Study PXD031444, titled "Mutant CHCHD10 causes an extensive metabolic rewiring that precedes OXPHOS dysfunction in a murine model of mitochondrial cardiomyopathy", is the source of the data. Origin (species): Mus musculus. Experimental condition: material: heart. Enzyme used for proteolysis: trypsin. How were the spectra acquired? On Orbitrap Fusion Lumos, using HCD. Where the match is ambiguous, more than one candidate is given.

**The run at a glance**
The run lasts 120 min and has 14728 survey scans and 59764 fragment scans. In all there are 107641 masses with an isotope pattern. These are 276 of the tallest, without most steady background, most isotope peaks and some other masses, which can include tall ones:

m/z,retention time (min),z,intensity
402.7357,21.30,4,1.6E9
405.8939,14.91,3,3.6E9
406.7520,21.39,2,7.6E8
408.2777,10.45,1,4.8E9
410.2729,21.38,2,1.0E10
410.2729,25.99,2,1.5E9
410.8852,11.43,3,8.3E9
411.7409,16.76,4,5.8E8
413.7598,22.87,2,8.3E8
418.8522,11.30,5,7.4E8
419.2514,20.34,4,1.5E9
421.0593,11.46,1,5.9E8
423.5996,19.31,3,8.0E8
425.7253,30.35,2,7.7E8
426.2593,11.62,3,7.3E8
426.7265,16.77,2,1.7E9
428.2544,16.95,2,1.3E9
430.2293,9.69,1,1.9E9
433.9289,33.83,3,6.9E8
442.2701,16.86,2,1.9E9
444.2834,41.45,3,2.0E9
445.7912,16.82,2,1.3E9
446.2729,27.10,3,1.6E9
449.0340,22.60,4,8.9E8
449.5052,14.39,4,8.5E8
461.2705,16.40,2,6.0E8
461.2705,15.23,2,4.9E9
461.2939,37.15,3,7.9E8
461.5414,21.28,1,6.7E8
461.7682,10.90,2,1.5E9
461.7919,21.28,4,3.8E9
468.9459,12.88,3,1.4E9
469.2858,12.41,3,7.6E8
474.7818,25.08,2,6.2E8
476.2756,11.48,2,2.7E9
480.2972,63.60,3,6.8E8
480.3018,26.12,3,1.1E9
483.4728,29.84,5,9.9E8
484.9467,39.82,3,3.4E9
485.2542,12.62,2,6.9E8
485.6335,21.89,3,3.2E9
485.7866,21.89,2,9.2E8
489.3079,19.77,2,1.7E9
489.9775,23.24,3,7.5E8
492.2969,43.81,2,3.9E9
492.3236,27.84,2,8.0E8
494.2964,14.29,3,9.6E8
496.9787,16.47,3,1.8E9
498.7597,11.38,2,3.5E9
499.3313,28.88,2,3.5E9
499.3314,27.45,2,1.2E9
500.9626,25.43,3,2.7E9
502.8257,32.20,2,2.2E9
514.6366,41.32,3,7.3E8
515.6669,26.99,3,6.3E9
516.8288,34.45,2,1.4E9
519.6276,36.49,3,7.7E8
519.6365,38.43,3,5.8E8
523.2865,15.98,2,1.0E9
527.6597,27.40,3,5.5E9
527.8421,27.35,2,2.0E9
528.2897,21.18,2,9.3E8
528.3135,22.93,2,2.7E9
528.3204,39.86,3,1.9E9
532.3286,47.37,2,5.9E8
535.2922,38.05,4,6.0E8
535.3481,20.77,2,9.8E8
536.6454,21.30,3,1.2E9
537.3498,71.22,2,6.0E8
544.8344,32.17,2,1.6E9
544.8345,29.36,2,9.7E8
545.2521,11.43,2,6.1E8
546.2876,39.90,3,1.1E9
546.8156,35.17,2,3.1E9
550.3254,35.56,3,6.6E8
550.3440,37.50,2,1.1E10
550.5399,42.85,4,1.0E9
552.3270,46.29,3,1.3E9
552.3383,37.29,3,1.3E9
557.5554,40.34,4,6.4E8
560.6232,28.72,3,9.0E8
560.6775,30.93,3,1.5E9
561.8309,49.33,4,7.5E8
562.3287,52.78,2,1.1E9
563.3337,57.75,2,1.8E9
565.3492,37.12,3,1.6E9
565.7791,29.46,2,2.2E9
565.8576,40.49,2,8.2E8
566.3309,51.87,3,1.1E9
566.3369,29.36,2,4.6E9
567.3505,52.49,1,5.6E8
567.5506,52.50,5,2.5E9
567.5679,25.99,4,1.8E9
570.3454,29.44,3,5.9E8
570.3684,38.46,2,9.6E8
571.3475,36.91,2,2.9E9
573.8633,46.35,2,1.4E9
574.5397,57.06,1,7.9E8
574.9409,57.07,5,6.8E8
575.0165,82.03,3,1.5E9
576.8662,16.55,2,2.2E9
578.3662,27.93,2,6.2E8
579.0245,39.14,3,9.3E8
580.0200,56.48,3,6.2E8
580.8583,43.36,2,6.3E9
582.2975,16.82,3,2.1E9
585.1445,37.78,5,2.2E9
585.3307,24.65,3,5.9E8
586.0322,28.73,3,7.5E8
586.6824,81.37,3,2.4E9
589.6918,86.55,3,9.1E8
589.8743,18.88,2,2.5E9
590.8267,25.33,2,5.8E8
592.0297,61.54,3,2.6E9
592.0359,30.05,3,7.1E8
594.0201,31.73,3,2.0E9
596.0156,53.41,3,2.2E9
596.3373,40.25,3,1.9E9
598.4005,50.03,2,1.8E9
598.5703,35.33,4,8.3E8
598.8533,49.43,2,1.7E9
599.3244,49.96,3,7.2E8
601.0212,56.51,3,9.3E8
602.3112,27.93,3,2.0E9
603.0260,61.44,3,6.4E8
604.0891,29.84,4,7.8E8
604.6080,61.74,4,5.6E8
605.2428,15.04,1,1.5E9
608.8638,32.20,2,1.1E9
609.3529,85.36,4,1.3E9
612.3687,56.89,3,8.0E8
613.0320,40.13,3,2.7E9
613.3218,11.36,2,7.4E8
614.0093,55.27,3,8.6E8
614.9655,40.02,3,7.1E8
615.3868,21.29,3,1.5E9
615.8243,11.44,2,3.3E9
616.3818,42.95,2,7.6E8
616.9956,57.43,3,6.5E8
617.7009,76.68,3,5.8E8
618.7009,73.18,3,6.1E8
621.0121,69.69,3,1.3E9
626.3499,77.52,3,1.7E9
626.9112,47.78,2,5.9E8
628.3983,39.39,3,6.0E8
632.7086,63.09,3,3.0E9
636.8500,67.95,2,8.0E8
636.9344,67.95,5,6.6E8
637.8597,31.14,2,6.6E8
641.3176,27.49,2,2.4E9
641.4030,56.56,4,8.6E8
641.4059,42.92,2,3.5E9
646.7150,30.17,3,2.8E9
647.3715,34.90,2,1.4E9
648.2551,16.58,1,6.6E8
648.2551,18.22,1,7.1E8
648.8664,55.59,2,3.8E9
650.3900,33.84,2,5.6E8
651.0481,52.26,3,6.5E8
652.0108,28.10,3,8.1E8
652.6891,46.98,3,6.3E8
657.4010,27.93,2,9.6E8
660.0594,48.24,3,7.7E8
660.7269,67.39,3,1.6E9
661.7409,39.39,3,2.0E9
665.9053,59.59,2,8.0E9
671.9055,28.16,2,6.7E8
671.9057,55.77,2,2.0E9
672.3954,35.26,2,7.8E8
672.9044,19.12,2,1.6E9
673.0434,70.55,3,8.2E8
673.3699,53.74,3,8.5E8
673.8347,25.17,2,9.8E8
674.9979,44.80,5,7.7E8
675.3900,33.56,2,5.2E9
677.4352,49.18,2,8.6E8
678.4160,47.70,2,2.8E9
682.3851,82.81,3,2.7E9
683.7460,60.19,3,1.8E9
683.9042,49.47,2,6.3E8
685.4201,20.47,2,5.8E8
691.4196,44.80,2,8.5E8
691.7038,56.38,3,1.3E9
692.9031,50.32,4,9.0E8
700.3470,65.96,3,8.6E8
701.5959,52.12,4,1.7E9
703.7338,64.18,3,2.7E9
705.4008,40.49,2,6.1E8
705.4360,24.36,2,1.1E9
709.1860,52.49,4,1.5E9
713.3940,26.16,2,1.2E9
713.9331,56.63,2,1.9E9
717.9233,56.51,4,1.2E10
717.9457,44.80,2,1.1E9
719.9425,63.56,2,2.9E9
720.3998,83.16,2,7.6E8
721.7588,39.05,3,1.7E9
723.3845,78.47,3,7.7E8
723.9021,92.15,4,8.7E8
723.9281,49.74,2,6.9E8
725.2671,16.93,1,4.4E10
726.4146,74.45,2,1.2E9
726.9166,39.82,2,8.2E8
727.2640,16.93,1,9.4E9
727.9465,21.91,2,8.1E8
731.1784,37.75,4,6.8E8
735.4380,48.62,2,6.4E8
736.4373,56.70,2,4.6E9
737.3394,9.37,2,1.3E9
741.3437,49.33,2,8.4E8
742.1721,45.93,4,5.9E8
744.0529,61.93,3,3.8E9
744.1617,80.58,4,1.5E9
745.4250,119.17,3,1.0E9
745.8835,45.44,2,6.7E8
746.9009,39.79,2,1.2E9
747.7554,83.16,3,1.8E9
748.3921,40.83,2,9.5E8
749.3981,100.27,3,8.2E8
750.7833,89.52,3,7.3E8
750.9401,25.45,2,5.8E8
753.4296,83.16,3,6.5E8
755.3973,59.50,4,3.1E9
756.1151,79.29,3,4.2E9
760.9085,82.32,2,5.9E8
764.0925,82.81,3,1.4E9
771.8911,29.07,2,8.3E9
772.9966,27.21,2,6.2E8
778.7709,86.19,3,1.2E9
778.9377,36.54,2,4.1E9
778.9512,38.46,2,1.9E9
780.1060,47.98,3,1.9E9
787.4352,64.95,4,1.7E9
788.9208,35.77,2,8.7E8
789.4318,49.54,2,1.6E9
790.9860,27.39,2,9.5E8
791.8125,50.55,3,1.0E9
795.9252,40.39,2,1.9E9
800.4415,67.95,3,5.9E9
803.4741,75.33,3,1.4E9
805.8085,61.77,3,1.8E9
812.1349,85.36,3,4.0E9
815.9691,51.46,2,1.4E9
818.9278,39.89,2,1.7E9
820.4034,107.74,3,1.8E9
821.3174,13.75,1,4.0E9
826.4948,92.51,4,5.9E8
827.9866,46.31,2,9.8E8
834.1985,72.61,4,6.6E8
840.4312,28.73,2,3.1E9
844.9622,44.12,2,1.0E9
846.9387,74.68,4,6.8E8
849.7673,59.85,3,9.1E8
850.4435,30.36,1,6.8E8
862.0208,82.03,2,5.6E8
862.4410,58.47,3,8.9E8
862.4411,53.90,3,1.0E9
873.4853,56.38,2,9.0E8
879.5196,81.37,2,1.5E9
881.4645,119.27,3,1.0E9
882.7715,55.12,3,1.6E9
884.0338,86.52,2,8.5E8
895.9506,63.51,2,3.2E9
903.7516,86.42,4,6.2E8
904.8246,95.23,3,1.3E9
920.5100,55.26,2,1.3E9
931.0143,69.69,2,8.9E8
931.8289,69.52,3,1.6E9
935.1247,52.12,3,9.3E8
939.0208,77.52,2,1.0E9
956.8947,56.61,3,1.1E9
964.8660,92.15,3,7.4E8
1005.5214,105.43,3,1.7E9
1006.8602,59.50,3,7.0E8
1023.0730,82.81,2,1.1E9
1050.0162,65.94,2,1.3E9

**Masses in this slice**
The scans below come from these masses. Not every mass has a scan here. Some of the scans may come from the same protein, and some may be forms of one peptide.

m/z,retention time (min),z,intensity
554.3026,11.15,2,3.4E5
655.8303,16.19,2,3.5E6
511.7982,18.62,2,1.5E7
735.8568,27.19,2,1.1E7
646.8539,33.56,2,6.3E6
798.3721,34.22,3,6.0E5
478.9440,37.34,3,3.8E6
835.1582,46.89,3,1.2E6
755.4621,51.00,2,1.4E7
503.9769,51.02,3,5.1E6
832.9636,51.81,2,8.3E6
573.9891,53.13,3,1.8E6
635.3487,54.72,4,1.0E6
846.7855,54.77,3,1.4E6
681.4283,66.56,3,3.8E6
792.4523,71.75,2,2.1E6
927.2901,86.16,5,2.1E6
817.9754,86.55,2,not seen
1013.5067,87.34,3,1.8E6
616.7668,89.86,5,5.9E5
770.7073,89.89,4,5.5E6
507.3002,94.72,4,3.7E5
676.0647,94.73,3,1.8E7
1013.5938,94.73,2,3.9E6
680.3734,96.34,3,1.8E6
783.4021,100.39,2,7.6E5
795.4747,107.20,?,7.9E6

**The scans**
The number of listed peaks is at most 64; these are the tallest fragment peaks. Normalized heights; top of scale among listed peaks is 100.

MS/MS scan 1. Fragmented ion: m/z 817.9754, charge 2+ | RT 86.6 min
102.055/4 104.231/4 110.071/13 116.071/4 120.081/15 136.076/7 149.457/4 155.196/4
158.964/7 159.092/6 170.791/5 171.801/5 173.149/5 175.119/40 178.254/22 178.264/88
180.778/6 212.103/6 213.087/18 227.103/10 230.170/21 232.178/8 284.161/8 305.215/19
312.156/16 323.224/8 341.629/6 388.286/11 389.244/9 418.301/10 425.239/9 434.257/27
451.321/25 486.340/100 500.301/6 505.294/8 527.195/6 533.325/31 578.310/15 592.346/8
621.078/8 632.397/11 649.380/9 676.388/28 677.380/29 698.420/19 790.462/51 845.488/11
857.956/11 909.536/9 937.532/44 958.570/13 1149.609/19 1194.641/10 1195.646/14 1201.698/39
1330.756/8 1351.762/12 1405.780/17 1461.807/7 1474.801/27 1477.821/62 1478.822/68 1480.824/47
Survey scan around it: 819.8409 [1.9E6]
Peaks accounted for: 175.119 y(1) | 486.340 y(4) | 698.420 y(6) | 845.488 y(7) | 958.570 y(8) | 1201.698 y(11) | 434.257 b(1) | 578.310 b(3) | 677.380 b(4) | 790.462 b(5) | 937.532 b(6) | 1149.609 b(8) | 592.346 y(11)-H2O++ | 649.380 a(4) | 909.536 a(6) | 312.156 int PDV | 425.239 int PDVL | 102.055 immonium E | 120.081 immonium F | 305.215 intact tag
Likeliest peptide: (+304.21)-EGSVLFPDVLVR
P(correct): 0.99
Next best: -
Protein: Dynein axonemal assembly factor 5 (Dnaaf5, B9EJR8)

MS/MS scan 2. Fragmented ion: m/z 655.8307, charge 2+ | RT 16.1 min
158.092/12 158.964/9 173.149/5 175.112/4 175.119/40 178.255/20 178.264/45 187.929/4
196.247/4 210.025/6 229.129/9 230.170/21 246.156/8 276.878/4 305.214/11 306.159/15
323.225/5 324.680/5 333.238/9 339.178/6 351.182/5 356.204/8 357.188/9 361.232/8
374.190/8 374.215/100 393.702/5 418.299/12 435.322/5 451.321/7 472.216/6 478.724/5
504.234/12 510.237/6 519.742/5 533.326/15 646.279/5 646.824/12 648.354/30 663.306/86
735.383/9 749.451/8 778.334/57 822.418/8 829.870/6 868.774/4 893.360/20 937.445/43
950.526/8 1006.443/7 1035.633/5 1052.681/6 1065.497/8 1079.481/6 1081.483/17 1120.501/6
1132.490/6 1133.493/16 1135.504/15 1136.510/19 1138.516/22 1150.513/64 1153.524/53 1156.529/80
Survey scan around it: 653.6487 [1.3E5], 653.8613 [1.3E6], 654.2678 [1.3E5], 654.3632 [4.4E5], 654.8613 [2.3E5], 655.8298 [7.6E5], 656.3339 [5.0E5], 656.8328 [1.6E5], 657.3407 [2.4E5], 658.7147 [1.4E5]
Peaks accounted for: 175.119 y(1) | 246.156 y(2) | 374.215 y(3) | 663.306 y(6) | 778.334 y(7) | 893.360 y(8) | 418.299 b(1) | 533.326 b(2) | 648.354 b(3) | 735.383 b(4) | 822.418 b(5) | 937.445 b(6) | 1065.497 b(7) | 158.092 y(1)-NH3 | 229.129 y(2)-NH3 | 356.204 y(3)-H2O | 357.188 y(3)-NH3 | 472.216 y(4)-NH3 | 646.279 y(6)-NH3 | 646.824 prec-H2O++ | 305.214 intact tag
Likeliest peptide: (+304.21)-LDDSSDQAR
P(correct): 0.99
Next best: -
Protein: Ankyrin-3 (Ank3, G5E8K5)

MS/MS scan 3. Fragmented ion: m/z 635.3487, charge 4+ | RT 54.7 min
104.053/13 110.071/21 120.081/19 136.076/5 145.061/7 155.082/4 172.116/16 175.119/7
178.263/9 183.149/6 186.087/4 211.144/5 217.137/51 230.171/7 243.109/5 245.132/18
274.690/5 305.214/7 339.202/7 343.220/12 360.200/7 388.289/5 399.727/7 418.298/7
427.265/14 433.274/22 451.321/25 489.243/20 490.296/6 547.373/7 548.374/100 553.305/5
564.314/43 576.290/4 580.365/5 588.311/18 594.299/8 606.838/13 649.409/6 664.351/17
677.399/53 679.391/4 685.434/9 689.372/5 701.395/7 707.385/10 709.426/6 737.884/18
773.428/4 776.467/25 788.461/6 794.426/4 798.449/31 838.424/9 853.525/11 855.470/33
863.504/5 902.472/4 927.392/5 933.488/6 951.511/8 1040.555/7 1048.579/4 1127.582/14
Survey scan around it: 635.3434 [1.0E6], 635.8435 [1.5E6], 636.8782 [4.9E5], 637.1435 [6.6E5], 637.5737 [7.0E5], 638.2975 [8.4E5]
Peaks accounted for: 451.321 y(1) | 548.374 y(2) | 274.690 y(2)++ | 685.434 y(3) | 343.220 y(3)++ | 853.525 y(5) | 427.265 y(5)++ | 606.838 y(9)++ | 664.351 y(10)++ | 737.884 y(11)++ | 794.426 y(12)++ | 245.132 b(2) | 838.424 b(7) | 951.511 b(8) | 217.137 a(2) | 145.061 int GS | 243.109 int NQ | 104.053 immonium M | 110.071 immonium H | 120.081 immonium F | 305.214 intact tag
Likeliest peptide: MLINQHTLIFDGSTNPAHPK(+304.21)
P(correct): 0.90
Next best: -
Protein: [Pyruvate dehydrogenase (acetyl-transferring)] kinase isozyme 2, mitochondrial (Pdk2, Q9JK42)

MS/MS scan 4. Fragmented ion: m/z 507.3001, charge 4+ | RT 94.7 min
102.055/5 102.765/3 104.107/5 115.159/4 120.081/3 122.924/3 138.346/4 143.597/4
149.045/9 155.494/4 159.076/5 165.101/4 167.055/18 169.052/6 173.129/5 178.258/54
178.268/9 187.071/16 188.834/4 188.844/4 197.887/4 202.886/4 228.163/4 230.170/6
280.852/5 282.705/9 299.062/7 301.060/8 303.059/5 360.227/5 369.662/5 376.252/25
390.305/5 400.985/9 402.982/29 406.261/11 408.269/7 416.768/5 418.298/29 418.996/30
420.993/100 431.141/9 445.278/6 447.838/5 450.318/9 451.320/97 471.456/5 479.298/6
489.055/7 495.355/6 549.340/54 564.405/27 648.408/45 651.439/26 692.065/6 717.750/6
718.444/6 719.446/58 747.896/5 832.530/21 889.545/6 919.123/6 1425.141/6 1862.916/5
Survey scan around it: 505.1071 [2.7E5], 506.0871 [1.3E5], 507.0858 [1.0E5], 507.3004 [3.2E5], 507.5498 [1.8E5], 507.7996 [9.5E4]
Peaks accounted for: 451.320 y(1) | 564.405 y(2) | 282.705 y(2)++ | 651.439 y(3) | 418.298 b(1) | 549.340 b(2) | 648.408 b(3) | 719.446 b(4) | 832.530 b(5) | 889.545 b(6) | 390.305 a(1) | 159.076 int GE-CO | 187.071 int GE | 431.141 int GEED | 102.055 immonium E
Likeliest peptide: (+304.21)-IMVALGEEDLSIK(+304.21)
P(correct): 0.99
Next best: -
Protein: [Pyruvate dehydrogenase (acetyl-transferring)] kinase isozyme 2, mitochondrial (Pdk2, Q9JK42)

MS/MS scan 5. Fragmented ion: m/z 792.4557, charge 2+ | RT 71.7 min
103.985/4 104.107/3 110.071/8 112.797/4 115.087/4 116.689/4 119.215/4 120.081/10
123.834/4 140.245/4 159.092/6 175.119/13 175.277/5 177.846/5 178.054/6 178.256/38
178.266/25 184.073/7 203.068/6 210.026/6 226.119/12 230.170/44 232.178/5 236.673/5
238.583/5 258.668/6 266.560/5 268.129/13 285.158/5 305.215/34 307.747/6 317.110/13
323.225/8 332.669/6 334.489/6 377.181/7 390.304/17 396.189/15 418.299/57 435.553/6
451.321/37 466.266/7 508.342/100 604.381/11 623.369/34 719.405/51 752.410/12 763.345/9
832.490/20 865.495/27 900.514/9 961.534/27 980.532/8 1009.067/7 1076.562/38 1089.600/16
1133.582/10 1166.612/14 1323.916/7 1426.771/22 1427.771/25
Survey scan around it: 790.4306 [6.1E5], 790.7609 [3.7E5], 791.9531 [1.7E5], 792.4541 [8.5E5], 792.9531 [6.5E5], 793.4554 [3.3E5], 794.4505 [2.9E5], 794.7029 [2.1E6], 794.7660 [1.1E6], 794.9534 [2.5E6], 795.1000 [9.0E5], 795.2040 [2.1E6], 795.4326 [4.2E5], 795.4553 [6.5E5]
Peaks accounted for: 451.321 y(1) | 508.342 y(2) | 623.369 y(3) | 752.410 y(4) | 865.495 y(5) | 980.532 y(6) | 1166.612 y(7) | 418.299 b(1) | 604.381 b(2) | 719.405 b(3) | 832.490 b(4) | 961.534 b(5) | 1076.562 b(6) | 1133.582 b(7) | 390.304 a(1) | 159.092 immonium W | 305.215 intact tag
Likeliest peptide: (+304.21)-LWDLEN(+0.98)GK(+304.21)
P(correct): 0.99
Next best: -
Protein: Superkiller complex protein 8 (Skic8, Q9ERF3)

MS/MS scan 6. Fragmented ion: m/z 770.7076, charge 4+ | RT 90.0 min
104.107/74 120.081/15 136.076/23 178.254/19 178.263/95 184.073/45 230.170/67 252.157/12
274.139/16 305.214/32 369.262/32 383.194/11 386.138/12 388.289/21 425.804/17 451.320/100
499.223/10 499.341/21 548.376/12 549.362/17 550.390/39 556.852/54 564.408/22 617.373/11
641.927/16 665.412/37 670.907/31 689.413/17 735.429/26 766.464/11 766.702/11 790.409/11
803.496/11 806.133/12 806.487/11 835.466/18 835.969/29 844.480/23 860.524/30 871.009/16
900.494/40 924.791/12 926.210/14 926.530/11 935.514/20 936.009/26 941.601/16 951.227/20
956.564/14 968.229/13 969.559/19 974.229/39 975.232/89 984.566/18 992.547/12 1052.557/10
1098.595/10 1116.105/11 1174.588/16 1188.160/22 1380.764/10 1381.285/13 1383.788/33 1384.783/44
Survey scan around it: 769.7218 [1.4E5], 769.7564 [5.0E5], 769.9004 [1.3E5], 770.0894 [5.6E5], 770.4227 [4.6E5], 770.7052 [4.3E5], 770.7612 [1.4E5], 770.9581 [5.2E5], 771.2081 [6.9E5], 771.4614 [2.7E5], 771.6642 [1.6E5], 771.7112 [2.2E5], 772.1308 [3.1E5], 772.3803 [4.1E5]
Peaks accounted for: 451.320 y(1) | 550.390 y(2) | 665.412 y(3) | 549.362 y(4)++ | 984.566 y(12)++ | 369.262 b(1)++ | 425.804 b(2)++ | 499.341 b(3)++ | 556.852 b(4)++ | 670.907 b(6)++ | 735.429 b(7)++ | 835.466 b(9)++ | 935.514 b(11)++ | 120.081 immonium F | 305.214 intact tag | 835.969 b(9)++ 13C | 936.009 b(11)++ 13C
Likeliest peptide: (+304.21)-K(+304.21)IFDIDEAEEAIK(+304.21)DVK(+304.21)
P(correct): 0.99
Next best: -
Protein: Eukaryotic translation initiation factor 2 subunit 2 (Eif2s2, Q99L45)

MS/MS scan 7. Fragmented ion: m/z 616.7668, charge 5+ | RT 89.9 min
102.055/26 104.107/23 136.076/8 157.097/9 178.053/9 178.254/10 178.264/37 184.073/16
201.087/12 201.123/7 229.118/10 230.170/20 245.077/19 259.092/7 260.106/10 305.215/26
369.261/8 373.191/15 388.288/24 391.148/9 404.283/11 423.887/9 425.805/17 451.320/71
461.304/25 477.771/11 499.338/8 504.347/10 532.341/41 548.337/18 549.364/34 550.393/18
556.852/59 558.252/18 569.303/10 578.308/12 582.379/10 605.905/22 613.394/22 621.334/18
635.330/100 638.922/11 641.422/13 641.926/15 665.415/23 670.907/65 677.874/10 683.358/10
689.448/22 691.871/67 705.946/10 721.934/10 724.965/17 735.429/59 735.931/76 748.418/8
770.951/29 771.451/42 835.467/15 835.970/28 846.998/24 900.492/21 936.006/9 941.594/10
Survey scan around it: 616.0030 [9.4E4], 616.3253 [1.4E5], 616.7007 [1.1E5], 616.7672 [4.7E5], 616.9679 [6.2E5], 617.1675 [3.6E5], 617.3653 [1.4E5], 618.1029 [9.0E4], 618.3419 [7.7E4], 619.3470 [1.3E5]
The same neutral mass as scan 6, in a different charge state and at about the same time. Shared peaks include scan 6's b(4)++, b(6)++, b(7)++, b(9)++, y(1), y(2), y(3) and y(4)++.
Peaks accounted for: 451.320 y(1) | 550.393 y(2) | 665.415 y(3) | 549.364 y(4)++ | 605.905 y(5)++ | 641.422 y(6)++ | 705.946 y(7)++ | 369.261 b(1)++ | 425.805 b(2)++ | 499.338 b(3)++ | 556.852 b(4)++ | 613.394 b(5)++ | 670.907 b(6)++ | 735.429 b(7)++ | 770.951 b(8)++ | 835.467 b(9)++ | 548.337 b(4)-NH3++ | 102.055 immonium E | 305.215 intact tag | 641.926 y(6)++ 13C | 735.931 b(7)++ 13C | 771.451 b(8)++ 13C | 835.970 b(9)++ 13C
Likeliest peptide: (+304.21)-K(+304.21)IFDIDEAEEAIK(+304.21)DVK(+304.21)
P(correct): 0.99
Next best: -
Protein: Eukaryotic translation initiation factor 2 subunit 2 (Eif2s2, Q99L45)

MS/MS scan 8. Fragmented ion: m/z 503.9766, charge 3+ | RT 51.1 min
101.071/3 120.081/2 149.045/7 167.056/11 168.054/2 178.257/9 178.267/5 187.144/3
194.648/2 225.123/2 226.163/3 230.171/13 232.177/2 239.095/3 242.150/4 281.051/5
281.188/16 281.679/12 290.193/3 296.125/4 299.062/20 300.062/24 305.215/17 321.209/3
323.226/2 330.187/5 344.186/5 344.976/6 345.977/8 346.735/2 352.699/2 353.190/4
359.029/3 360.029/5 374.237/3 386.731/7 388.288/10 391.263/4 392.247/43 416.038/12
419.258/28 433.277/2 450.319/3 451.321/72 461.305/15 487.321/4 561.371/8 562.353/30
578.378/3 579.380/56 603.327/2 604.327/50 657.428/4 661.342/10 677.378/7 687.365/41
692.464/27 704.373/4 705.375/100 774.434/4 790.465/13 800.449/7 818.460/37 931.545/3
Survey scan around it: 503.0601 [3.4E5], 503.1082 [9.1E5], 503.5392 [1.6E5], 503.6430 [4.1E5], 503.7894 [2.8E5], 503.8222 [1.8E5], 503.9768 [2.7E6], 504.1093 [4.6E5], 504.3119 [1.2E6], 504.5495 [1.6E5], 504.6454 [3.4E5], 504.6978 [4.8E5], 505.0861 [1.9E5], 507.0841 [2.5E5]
Peaks accounted for: 451.321 y(1) | 226.163 y(1)++ | 579.380 y(2) | 290.193 y(2)++ | 692.464 y(3) | 346.735 y(3)++ | 392.247 b(1) | 604.327 b(3) | 705.375 b(4) | 818.460 b(5) | 931.545 b(6) | 561.371 y(2)-H2O | 562.353 y(2)-NH3 | 281.679 y(2)-NH3++ | 687.365 b(4)-H2O | 800.449 b(5)-H2O | 461.305 a(2) | 677.378 a(4) | 790.465 a(5) | 242.150 int LQ | 101.071 immonium Q | 305.215 intact tag
Likeliest peptide: (+304.21)-SPDTILQK(+304.21)
P(correct): 0.99
Next best: -
Protein: Eukaryotic translation initiation factor 2 subunit 2 (Eif2s2, Q99L45)

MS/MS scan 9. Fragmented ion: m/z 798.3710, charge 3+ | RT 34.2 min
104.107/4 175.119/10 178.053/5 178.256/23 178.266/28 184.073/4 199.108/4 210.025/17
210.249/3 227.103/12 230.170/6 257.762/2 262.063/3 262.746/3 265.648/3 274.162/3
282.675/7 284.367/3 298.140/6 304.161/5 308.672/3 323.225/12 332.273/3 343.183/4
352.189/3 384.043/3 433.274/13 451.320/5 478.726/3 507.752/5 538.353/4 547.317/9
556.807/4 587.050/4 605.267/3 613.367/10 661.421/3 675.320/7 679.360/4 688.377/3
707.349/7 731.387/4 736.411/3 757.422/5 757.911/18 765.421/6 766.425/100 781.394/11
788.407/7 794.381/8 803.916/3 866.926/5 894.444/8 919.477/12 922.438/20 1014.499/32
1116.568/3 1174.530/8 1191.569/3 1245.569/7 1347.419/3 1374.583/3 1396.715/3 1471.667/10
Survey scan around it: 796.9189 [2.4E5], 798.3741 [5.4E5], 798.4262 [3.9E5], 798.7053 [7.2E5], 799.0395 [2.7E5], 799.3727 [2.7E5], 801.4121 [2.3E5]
Peaks accounted for: 175.119 y(1) | 304.161 y(2) | 675.320 y(5) | 788.407 y(6) | 1014.499 y(8) | 507.752 y(8)++ | 1174.530 y(9) | 1245.569 y(10) | 1471.667 y(12) | 433.274 b(1) | 547.317 b(2) | 707.349 b(3) | 794.381 b(4) | 922.438 b(5) | 679.360 a(3) | 894.444 a(5) | 298.140 int PEA
Likeliest peptide: (+304.21)-QNC(+57.02)SQPEAC(+57.02)PEISHFER
P(correct): 0.99
Next best: -
Protein: Interleukin-6 receptor subunit beta (Il6st, Q00560)

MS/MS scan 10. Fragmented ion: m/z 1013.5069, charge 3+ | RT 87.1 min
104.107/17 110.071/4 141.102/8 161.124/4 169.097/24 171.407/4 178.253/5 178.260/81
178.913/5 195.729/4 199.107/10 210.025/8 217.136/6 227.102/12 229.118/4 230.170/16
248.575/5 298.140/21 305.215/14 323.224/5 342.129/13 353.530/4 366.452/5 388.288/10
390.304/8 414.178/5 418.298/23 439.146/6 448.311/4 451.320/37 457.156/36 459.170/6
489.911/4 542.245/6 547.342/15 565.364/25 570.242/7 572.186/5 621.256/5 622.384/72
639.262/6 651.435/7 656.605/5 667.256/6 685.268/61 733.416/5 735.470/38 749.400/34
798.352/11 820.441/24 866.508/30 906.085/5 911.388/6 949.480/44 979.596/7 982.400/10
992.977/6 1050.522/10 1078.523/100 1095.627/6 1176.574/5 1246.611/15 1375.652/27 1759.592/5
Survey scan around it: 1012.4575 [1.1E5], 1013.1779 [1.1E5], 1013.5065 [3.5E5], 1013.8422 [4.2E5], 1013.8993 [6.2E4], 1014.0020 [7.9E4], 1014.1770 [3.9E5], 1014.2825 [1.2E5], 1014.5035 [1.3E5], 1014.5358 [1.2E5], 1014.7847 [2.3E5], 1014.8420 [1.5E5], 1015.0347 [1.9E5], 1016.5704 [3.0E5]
Peaks accounted for: 451.320 y(1) | 565.364 y(2) | 622.384 y(3) | 735.470 y(4) | 866.508 y(5) | 979.596 y(6) | 418.298 b(1) | 547.342 b(2) | 749.400 b(4) | 820.441 b(5) | 949.480 b(6) | 1078.523 b(7) | 1246.611 b(9) | 1375.652 b(10) | 390.304 a(1) | 1050.522 a(7) | 141.102 int PA-CO | 169.097 int PA | 199.107 int EP-CO | 227.102 int EP | 229.118 int DL | 298.140 int EPA | 342.129 int PED | 457.156 int PEDD | 459.170 int DDLD | 570.242 int PEDDL | 639.262 int PAEPED | 685.268 int PEDDLD | 305.215 intact tag
Likeliest peptide: (+304.21)-IESDAQ(+0.98)EPAEPEDDLDIMLGNK(+304.21)
P(correct): 0.99
Next best: -
Protein: Eukaryotic translation initiation factor 2 subunit 2 (Eif2s2, Q99L45)

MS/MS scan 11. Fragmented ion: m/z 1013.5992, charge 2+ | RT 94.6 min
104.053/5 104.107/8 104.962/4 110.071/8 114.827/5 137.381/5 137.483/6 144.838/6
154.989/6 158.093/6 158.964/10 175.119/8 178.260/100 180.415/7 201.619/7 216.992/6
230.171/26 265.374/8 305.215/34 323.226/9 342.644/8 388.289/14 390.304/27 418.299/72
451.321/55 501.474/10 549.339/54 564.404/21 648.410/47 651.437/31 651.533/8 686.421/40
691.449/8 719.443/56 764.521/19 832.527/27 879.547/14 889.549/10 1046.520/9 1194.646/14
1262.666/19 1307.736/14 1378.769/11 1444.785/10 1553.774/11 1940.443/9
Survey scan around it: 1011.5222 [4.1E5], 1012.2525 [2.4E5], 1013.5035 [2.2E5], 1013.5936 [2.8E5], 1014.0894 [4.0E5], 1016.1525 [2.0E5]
Same neutral mass as scan 4, in a different charge state and at about the same time. Recurring here: that scan's b(2), b(3), b(4), b(5), b(6), y(1), y(2) and y(3).
Peaks accounted for: 451.321 y(1) | 564.404 y(2) | 651.437 y(3) | 764.521 y(4) | 879.547 y(5) | 1194.646 y(8) | 1307.736 y(9) | 1378.769 y(10) | 418.299 b(1) | 549.339 b(2) | 648.410 b(3) | 719.443 b(4) | 832.527 b(5) | 889.549 b(6) | 1262.666 b(9) | 390.304 a(1) | 691.449 a(4) | 104.053 immonium M | 305.215 intact tag
Likeliest peptide: (+304.21)-IMVALGEEDLSIK(+304.21)
P(correct): 0.90
Next best: -
Protein: [Pyruvate dehydrogenase (acetyl-transferring)] kinase isozyme 2, mitochondrial (Pdk2, Q9JK42)

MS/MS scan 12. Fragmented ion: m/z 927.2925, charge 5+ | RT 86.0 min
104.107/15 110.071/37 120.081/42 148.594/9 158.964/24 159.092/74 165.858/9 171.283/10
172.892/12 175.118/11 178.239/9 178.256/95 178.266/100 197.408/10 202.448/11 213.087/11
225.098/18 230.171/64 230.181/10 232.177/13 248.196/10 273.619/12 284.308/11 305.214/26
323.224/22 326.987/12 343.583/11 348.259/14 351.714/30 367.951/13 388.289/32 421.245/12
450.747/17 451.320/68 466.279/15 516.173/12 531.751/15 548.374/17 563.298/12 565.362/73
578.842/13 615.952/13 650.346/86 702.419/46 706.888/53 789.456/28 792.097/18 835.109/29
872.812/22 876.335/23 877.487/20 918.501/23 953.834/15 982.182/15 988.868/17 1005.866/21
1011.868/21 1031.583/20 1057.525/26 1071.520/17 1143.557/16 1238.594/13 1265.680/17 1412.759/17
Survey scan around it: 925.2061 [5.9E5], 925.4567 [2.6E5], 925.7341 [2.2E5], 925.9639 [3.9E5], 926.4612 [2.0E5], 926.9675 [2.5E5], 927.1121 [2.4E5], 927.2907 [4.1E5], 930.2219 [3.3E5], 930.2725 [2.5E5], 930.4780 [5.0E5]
Peaks accounted for: 451.320 y(1) | 565.362 y(2) | 702.419 y(3) | 351.714 y(3)++ | 789.456 y(4) | 918.501 y(5) | 1031.583 y(6) | 1265.680 y(8) | 650.346 b(6)++ | 1412.759 b(7) | 706.888 b(7)++ | 792.097 b(13)+++ | 835.109 b(14)+++ | 872.812 b(15)+++ | 1011.868 b(20)+++ | 450.747 y(5)-H2O++ | 225.098 int SH | 110.071 immonium H | 120.081 immonium F | 159.092 immonium W | 305.214 intact tag
Likeliest peptide: (+304.21)-SAC(+57.02)K(+304.21)EDIPSEK(+304.21)SEEITTGSAWFSFLESHNK(+304.21) picked at isotope +1
P(correct): 0.90
Next best: -
Protein: Astrocytic phosphoprotein PEA-15 (Pea15, Q62048)

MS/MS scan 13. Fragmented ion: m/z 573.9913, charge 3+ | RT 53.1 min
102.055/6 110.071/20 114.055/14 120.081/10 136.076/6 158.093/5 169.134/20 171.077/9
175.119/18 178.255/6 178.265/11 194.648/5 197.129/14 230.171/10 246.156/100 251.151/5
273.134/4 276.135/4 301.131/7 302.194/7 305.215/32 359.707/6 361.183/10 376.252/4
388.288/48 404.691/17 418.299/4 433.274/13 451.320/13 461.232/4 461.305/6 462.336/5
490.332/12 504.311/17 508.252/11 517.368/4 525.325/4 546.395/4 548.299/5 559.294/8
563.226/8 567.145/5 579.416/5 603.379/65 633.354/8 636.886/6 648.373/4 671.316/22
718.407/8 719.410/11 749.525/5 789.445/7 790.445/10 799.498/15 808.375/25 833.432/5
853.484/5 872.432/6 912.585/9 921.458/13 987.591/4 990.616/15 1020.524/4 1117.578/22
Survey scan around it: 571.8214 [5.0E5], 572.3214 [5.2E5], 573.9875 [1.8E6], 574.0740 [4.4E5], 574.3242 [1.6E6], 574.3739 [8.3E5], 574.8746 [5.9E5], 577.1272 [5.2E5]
Peaks accounted for: 175.119 y(1) | 246.156 y(2) | 789.445 y(7) | 1117.578 y(11) | 559.294 y(11)++ | 376.252 b(1) | 433.274 b(2) | 603.379 b(4) | 158.093 y(1)-NH3 | 305.215 intact tag
Likeliest peptide: (+304.21)-AGGLAADASRRSGAR
P(correct): 0.55
Next best: -
Protein: Filaggrin (Flg, P11088), a common contaminant, if the peptide is right

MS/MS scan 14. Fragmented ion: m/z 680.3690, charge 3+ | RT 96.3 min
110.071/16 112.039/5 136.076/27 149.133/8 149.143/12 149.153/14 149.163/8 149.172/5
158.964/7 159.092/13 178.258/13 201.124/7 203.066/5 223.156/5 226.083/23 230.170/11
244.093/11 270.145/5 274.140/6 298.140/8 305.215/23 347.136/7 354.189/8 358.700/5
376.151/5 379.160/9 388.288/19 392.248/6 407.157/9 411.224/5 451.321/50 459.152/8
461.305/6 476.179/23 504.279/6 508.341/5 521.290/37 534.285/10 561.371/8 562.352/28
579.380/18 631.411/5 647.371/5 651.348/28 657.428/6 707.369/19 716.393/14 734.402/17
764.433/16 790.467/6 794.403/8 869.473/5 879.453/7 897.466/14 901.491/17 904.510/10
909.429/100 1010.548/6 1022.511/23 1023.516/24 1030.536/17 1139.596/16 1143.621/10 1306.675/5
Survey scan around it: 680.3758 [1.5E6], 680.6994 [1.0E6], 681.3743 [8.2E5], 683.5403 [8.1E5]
Peaks accounted for: 504.279 y(4) | 651.348 y(5) | 764.433 y(6) | 901.491 y(7) | 1030.536 y(8) | 1143.621 y(9) | 1306.675 y(10) | 716.393 b(4)-NH3 | 879.453 b(5)-NH3 | 110.071 immonium H | 136.076 immonium Y | 305.215 intact tag
Likeliest peptide: (+304.21)-NNLSYIEHIFEISR
P(correct): 0.99
Next best: -
Protein: a variant or close relative of Astrocytic phosphoprotein PEA-15 (Pea15, Q62048)

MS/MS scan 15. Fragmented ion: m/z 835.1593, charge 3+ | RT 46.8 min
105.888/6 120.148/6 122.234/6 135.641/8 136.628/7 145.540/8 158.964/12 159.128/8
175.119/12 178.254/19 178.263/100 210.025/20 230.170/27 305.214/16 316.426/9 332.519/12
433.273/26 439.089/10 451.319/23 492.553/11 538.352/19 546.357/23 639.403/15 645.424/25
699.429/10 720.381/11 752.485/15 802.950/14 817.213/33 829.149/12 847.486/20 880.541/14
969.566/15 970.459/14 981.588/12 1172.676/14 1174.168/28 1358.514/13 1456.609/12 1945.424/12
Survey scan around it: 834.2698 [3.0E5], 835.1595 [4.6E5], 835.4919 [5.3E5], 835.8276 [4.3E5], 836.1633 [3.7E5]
Peaks accounted for: 451.319 y(1) | 538.352 y(2) | 639.403 y(3) | 752.485 y(4) | 880.541 y(5) | 981.588 y(6) | 433.273 b(1) | 546.357 b(2) | 645.424 b(3) | 847.486 b(5) | 829.149 prec-H2O+++ | 305.214 intact tag
Likeliest peptide: (+304.21)-QLVSDENK(+304.21)TQLTSK(+304.21)
P(correct): 0.99
Next best: -
Protein: Large ribosomal subunit protein uL3m (Mrpl3, Q99N95)

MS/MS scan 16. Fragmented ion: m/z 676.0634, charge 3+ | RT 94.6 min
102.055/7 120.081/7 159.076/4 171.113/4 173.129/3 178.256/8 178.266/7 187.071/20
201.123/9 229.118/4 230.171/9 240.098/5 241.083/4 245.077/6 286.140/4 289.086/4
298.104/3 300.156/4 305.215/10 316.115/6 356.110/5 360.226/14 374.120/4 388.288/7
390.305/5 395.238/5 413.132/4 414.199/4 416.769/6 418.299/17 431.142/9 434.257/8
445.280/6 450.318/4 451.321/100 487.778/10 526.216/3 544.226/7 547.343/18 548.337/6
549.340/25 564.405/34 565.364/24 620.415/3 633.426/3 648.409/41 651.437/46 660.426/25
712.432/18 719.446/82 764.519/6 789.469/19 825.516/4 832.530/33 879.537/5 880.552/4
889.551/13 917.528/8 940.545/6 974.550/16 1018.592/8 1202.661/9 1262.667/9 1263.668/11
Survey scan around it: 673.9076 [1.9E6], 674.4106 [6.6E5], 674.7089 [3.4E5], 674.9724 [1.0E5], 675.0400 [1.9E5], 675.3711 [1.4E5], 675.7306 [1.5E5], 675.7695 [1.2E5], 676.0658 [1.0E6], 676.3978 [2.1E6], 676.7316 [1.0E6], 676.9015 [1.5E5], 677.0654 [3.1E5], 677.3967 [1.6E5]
Same neutral mass as scan 4, in a different charge state and at about the same time. Shared peaks include that scan's b(2), b(3), b(4), b(5), b(6), y(1), y(2) and y(3).
Peaks accounted for: 451.321 y(1) | 564.405 y(2) | 651.437 y(3) | 764.519 y(4) | 418.299 b(1) | 549.340 b(2) | 648.409 b(3) | 719.446 b(4) | 832.530 b(5) | 889.551 b(6) | 1018.592 b(7) | 1262.667 b(9) | 633.426 y(3)-H2O | 390.305 a(1) | 620.415 a(3) | 159.076 int GE-CO | 171.113 int VA | 173.129 int LS-CO | 187.071 int GE | 201.123 int LS | 229.118 int DL | 245.077 int ED | 298.104 int GEE-H2O | 300.156 int LGE | 316.115 int GEE | 356.110 int EED-H2O | 374.120 int EED | 431.142 int GEED | 102.055 immonium E | 305.215 intact tag | 1263.668 b(9) 13C
Likeliest peptide: (+304.21)-IMVALGEEDLSIK(+304.21)
P(correct): 0.99
Next best: -
Protein: [Pyruvate dehydrogenase (acetyl-transferring)] kinase isozyme 2, mitochondrial (Pdk2, Q9JK42)
Probable co-eluting peptide: (+304.21)-EIIEQGIDLFNK(+304.21)/3 at m/z 676.40, with 547.343 b(2) | 565.364 y(2) | 660.426 b(3) | 712.432 y(3) | 789.469 b(4) | 825.516 y(4) | 917.528 b(5) | 940.545 y(5) | 974.550 b(6) | 1202.661 b(8)

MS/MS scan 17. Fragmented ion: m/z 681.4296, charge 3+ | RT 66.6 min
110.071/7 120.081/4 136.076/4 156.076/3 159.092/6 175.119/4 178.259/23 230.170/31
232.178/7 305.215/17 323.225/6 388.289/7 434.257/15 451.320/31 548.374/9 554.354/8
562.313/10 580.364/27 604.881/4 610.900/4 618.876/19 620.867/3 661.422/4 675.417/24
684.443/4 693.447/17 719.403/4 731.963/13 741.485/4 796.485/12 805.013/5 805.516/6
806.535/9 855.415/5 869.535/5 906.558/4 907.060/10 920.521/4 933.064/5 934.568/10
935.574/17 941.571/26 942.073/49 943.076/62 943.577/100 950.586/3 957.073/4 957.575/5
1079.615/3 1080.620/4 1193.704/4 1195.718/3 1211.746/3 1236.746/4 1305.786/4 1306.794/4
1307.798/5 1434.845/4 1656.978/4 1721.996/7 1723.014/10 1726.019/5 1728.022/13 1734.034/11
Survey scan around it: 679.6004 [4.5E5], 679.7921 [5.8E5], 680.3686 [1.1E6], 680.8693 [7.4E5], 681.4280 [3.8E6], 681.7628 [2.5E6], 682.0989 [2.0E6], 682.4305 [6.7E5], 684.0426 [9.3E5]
Peaks accounted for: 451.320 y(1) | 580.364 y(2) | 693.447 y(3) | 806.535 y(4) | 935.574 y(5) | 684.443 y(6)++ | 805.013 y(8)++ | 434.257 b(1) | 562.313 b(2) | 554.354 b(4)++ | 1236.746 b(5) | 618.876 b(5)++ | 675.417 b(6)++ | 731.963 b(7)++ | 796.485 b(8)++ | 305.215 intact tag | 805.516 y(8)++ 13C
Likeliest peptide: (+304.21)-EQIK(+304.21)ELIEK(+304.21)
P(correct): 0.99
Next best: -
Protein: TSC22 domain family protein 1 (Tsc22d1, P62500)

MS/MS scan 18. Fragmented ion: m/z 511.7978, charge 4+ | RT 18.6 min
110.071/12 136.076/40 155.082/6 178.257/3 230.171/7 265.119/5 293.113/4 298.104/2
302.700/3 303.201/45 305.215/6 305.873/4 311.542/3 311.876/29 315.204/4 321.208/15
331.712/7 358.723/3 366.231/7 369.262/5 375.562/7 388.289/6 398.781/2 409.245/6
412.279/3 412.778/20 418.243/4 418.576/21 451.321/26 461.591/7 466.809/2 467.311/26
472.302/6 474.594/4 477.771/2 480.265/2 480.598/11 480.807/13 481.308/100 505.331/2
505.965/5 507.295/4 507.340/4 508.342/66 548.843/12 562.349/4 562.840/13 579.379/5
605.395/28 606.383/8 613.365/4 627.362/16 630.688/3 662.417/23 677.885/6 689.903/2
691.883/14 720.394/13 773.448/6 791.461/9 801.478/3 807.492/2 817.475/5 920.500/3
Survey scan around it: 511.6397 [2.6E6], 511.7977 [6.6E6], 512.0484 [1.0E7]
Peaks accounted for: none made
Likeliest peptide: no peptide assigned

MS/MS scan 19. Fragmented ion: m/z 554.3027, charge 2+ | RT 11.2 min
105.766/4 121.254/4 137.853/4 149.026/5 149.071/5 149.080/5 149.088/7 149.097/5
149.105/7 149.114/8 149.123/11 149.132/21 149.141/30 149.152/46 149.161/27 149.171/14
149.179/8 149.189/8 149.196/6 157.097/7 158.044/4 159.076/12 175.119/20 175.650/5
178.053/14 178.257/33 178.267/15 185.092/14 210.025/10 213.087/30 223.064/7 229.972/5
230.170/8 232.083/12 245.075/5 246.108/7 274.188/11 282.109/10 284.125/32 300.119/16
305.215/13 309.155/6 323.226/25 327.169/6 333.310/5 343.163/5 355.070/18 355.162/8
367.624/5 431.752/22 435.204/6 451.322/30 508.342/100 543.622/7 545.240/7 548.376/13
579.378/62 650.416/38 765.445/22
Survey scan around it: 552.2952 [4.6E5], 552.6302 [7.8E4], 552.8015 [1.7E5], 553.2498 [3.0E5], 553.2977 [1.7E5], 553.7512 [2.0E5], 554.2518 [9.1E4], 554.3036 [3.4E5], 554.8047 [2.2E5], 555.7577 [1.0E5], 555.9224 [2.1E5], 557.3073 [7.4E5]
Peaks accounted for: 451.322 y(1) | 508.342 y(2) | 579.378 y(3) | 650.416 y(4) | 765.445 y(5) | 431.752 y(6)++ | 159.076 b(2) | 246.108 b(3) | 343.163 b(4) | 282.109 int SPD-H2O | 284.125 int PDA | 300.119 int SPD | 355.162 int PDAA | 305.215 intact tag
Likeliest peptide: SASPDAAGK(+304.21)
P(correct): 0.99
Next best: -
Protein: Ankyrin-3 (Ank3, G5E8K5)

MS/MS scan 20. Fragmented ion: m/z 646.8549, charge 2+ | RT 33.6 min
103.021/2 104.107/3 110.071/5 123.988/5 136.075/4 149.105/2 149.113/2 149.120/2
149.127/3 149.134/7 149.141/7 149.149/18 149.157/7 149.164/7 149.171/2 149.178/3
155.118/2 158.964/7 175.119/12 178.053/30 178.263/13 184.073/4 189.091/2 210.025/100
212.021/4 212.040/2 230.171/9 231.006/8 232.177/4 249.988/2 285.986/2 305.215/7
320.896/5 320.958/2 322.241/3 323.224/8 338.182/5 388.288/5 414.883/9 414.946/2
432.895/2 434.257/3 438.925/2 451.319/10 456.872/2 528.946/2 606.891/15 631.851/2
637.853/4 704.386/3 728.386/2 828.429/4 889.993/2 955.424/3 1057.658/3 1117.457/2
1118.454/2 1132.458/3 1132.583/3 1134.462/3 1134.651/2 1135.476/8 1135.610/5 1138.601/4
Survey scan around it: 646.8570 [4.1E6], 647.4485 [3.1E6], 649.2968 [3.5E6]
Peaks accounted for: none made
Likeliest peptide: none found

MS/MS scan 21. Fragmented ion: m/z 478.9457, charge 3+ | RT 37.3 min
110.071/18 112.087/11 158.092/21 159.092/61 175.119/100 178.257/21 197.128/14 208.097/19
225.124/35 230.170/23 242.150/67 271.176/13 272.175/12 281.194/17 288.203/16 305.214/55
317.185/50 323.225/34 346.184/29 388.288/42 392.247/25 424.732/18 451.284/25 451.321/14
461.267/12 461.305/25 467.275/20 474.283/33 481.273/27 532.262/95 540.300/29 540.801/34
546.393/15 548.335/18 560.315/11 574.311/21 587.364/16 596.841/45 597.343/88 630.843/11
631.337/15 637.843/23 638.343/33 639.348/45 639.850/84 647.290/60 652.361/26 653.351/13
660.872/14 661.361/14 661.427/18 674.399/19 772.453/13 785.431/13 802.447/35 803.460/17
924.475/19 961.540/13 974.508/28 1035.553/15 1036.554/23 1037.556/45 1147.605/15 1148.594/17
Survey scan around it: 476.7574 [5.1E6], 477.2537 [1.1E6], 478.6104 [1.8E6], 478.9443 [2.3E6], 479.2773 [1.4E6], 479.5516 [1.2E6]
Peaks accounted for: 175.119 y(1) | 288.203 y(2) | 474.283 y(3) | 587.364 y(4) | 674.399 y(5) | 802.447 y(6) | 974.508 y(8) | 317.185 b(3)++ | 424.732 b(5)++ | 961.540 b(6) | 481.273 b(6)++ | 1147.605 b(7) | 574.311 b(7)++ | 158.092 y(1)-NH3 | 271.176 y(2)-NH3 | 785.431 y(6)-NH3 | 112.087 immonium R-NH3 | 159.092 immonium W | 305.214 intact tag
Likeliest peptide: (+304.21)-RGDQSLWIR
P(correct): 0.99
Next best: -
Protein: Netrin-1 (Ntn1, O09118)

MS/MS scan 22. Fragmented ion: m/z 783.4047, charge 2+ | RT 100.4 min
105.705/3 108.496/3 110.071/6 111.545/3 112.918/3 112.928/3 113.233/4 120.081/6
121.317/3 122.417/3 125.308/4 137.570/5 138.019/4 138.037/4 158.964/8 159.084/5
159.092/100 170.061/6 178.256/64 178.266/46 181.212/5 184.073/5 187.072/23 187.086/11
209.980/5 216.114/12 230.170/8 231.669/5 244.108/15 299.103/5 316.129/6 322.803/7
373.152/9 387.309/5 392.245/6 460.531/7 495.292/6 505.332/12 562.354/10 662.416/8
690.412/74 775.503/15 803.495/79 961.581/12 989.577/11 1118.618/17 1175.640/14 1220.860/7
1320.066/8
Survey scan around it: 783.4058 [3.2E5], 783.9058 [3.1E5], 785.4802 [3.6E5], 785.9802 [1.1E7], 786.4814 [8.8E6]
Peaks accounted for: 392.245 b(1) | 505.332 b(2) | 562.354 b(3) | 690.412 b(4) | 803.495 b(5) | 989.577 b(6) | 1118.618 b(7) | 1175.640 b(8) | 187.072 y(2)-H2O | 373.152 y(3)-H2O | 662.416 a(4) | 775.503 a(5) | 961.581 a(6) | 216.114 int GW-CO | 244.108 int GW | 316.129 int WE | 159.092 immonium W
Likeliest peptide: (+304.21)-SLGQLWEGWEG
P(correct): 0.99
Next best: -
Protein: Extracellular sulfatase Sulf-2 (Sulf2, Q8CFG0)

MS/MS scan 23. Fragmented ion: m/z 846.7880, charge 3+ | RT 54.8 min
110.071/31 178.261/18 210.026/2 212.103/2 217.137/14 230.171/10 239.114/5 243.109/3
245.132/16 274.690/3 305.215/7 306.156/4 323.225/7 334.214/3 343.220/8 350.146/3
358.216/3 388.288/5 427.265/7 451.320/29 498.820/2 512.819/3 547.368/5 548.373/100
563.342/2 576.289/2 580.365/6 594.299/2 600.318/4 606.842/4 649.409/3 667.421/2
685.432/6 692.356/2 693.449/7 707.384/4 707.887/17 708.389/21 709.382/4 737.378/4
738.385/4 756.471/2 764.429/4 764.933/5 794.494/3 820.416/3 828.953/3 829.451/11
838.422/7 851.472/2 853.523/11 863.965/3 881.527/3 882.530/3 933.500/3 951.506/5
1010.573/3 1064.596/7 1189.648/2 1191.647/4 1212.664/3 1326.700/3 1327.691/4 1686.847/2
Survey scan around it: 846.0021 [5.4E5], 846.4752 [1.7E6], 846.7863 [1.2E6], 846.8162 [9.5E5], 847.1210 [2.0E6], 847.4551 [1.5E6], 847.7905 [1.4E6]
Same neutral mass as scan 3, in a different charge state and at about the same time. The peaks in common include that scan's y(1), y(2), y(2)++, y(3), y(3)++, y(5), y(5)++ and y(9)++.
Peaks accounted for: 451.320 y(1) | 548.373 y(2) | 274.690 y(2)++ | 685.432 y(3) | 343.220 y(3)++ | 756.471 y(4) | 853.523 y(5) | 427.265 y(5)++ | 1212.664 y(9) | 606.842 y(9)++ | 1327.691 y(10) | 245.132 b(2) | 358.216 b(3) | 600.318 b(5) | 737.378 b(6) | 838.422 b(7) | 951.506 b(8) | 1064.596 b(9) | 1326.700 b(11) | 692.356 b(12)++ | 667.421 y(3)-H2O | 820.416 b(7)-H2O | 933.500 b(8)-H2O | 217.137 a(2) | 709.382 a(6) | 212.103 int NP | 239.114 int HT | 243.109 int NQ | 306.156 int PAH | 110.071 immonium H | 305.215 intact tag
Likeliest peptide: MLINQHTLIFDGSTNPAHPK(+304.21)
P(correct): 0.99
Next best: -
Protein: [Pyruvate dehydrogenase (acetyl-transferring)] kinase isozyme 2, mitochondrial (Pdk2, Q9JK42)

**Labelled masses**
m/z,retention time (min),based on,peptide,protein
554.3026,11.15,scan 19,SASPDAAGK(+304.21),Ank3
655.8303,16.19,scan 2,(+304.21)-LDDSSDQAR,Ank3
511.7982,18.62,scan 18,unknown,-
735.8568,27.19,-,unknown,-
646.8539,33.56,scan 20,unknown,-
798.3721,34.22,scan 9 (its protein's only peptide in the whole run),(+304.21)-QNC(+57.02)SQPEAC(+57.02)PEISHFER,Il6st (rests on one peptide)
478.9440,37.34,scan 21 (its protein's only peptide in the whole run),(+304.21)-RGDQSLWIR,Ntn1 (rests on one peptide)
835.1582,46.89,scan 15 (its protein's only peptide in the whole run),(+304.21)-QLVSDENK(+304.21)TQLTSK(+304.21),Mrpl3 (rests on one peptide)
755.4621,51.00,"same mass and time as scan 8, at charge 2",(+304.21)-SPDTILQK(+304.21),Eif2s2
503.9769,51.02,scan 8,(+304.21)-SPDTILQK(+304.21),Eif2s2
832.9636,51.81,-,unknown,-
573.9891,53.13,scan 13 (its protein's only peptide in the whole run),(+304.21)-AGGLAADASRRSGAR (uncertain),"Flg, a contaminant, if the peptide is right (rests on one peptide)"
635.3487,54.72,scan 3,MLINQHTLIFDGSTNPAHPK(+304.21),Pdk2
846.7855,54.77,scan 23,MLINQHTLIFDGSTNPAHPK(+304.21),Pdk2
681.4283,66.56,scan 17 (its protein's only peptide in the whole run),(+304.21)-EQIK(+304.21)ELIEK(+304.21),Tsc22d1 (rests on one peptide)
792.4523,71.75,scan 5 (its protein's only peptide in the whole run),(+304.21)-LWDLEN(+0.98)GK(+304.21),Skic8 (rests on one peptide)
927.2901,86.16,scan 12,(+304.21)-SAC(+57.02)K(+304.21)EDIPSEK(+304.21)SEEITTGSAWFSFLESHNK(+304.21) picked at isotope +1,Pea15
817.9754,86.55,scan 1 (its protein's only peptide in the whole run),(+304.21)-EGSVLFPDVLVR,Dnaaf5 (rests on one peptide)
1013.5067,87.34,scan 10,(+304.21)-IESDAQ(+0.98)EPAEPEDDLDIMLGNK(+304.21),Eif2s2
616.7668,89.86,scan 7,(+304.21)-K(+304.21)IFDIDEAEEAIK(+304.21)DVK(+304.21),Eif2s2
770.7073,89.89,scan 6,(+304.21)-K(+304.21)IFDIDEAEEAIK(+304.21)DVK(+304.21),Eif2s2
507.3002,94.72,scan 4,(+304.21)-IMVALGEEDLSIK(+304.21),Pdk2
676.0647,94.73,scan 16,(+304.21)-IMVALGEEDLSIK(+304.21),Pdk2
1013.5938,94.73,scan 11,(+304.21)-IMVALGEEDLSIK(+304.21),Pdk2
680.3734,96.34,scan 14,(+304.21)-NNLSYIEHIFEISR,a variant or close relative of Pea15
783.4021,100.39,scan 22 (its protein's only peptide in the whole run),(+304.21)-SLGQLWEGWEG,Sulf2 (rests on one peptide)
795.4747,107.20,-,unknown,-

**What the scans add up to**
- Scans 2 and 19: 2 peptides of Ankyrin-3 (Ank3, G5E8K5). These scans cover residues 571-579 and 1810-1818 of its 1961 residues.
- Scans 3, 4, 11, 16 and 23: 2 peptides of [Pyruvate dehydrogenase (acetyl-transferring)] kinase isozyme 2, mitochondrial (Pdk2, Q9JK42). These scans cover residues 167-186 and 275-287 of its 407 residues.
- Scans 6, 7, 8 and 10: 3 peptides of Eukaryotic translation initiation factor 2 subunit 2 (Eif2s2, Q99L45). These scans cover residues 87-124 and 284-291 of its 331 residues.
- Scans 12 and 14: 2 peptides of Astrocytic phosphoprotein PEA-15 (Pea15, Q62048) or of its close relatives.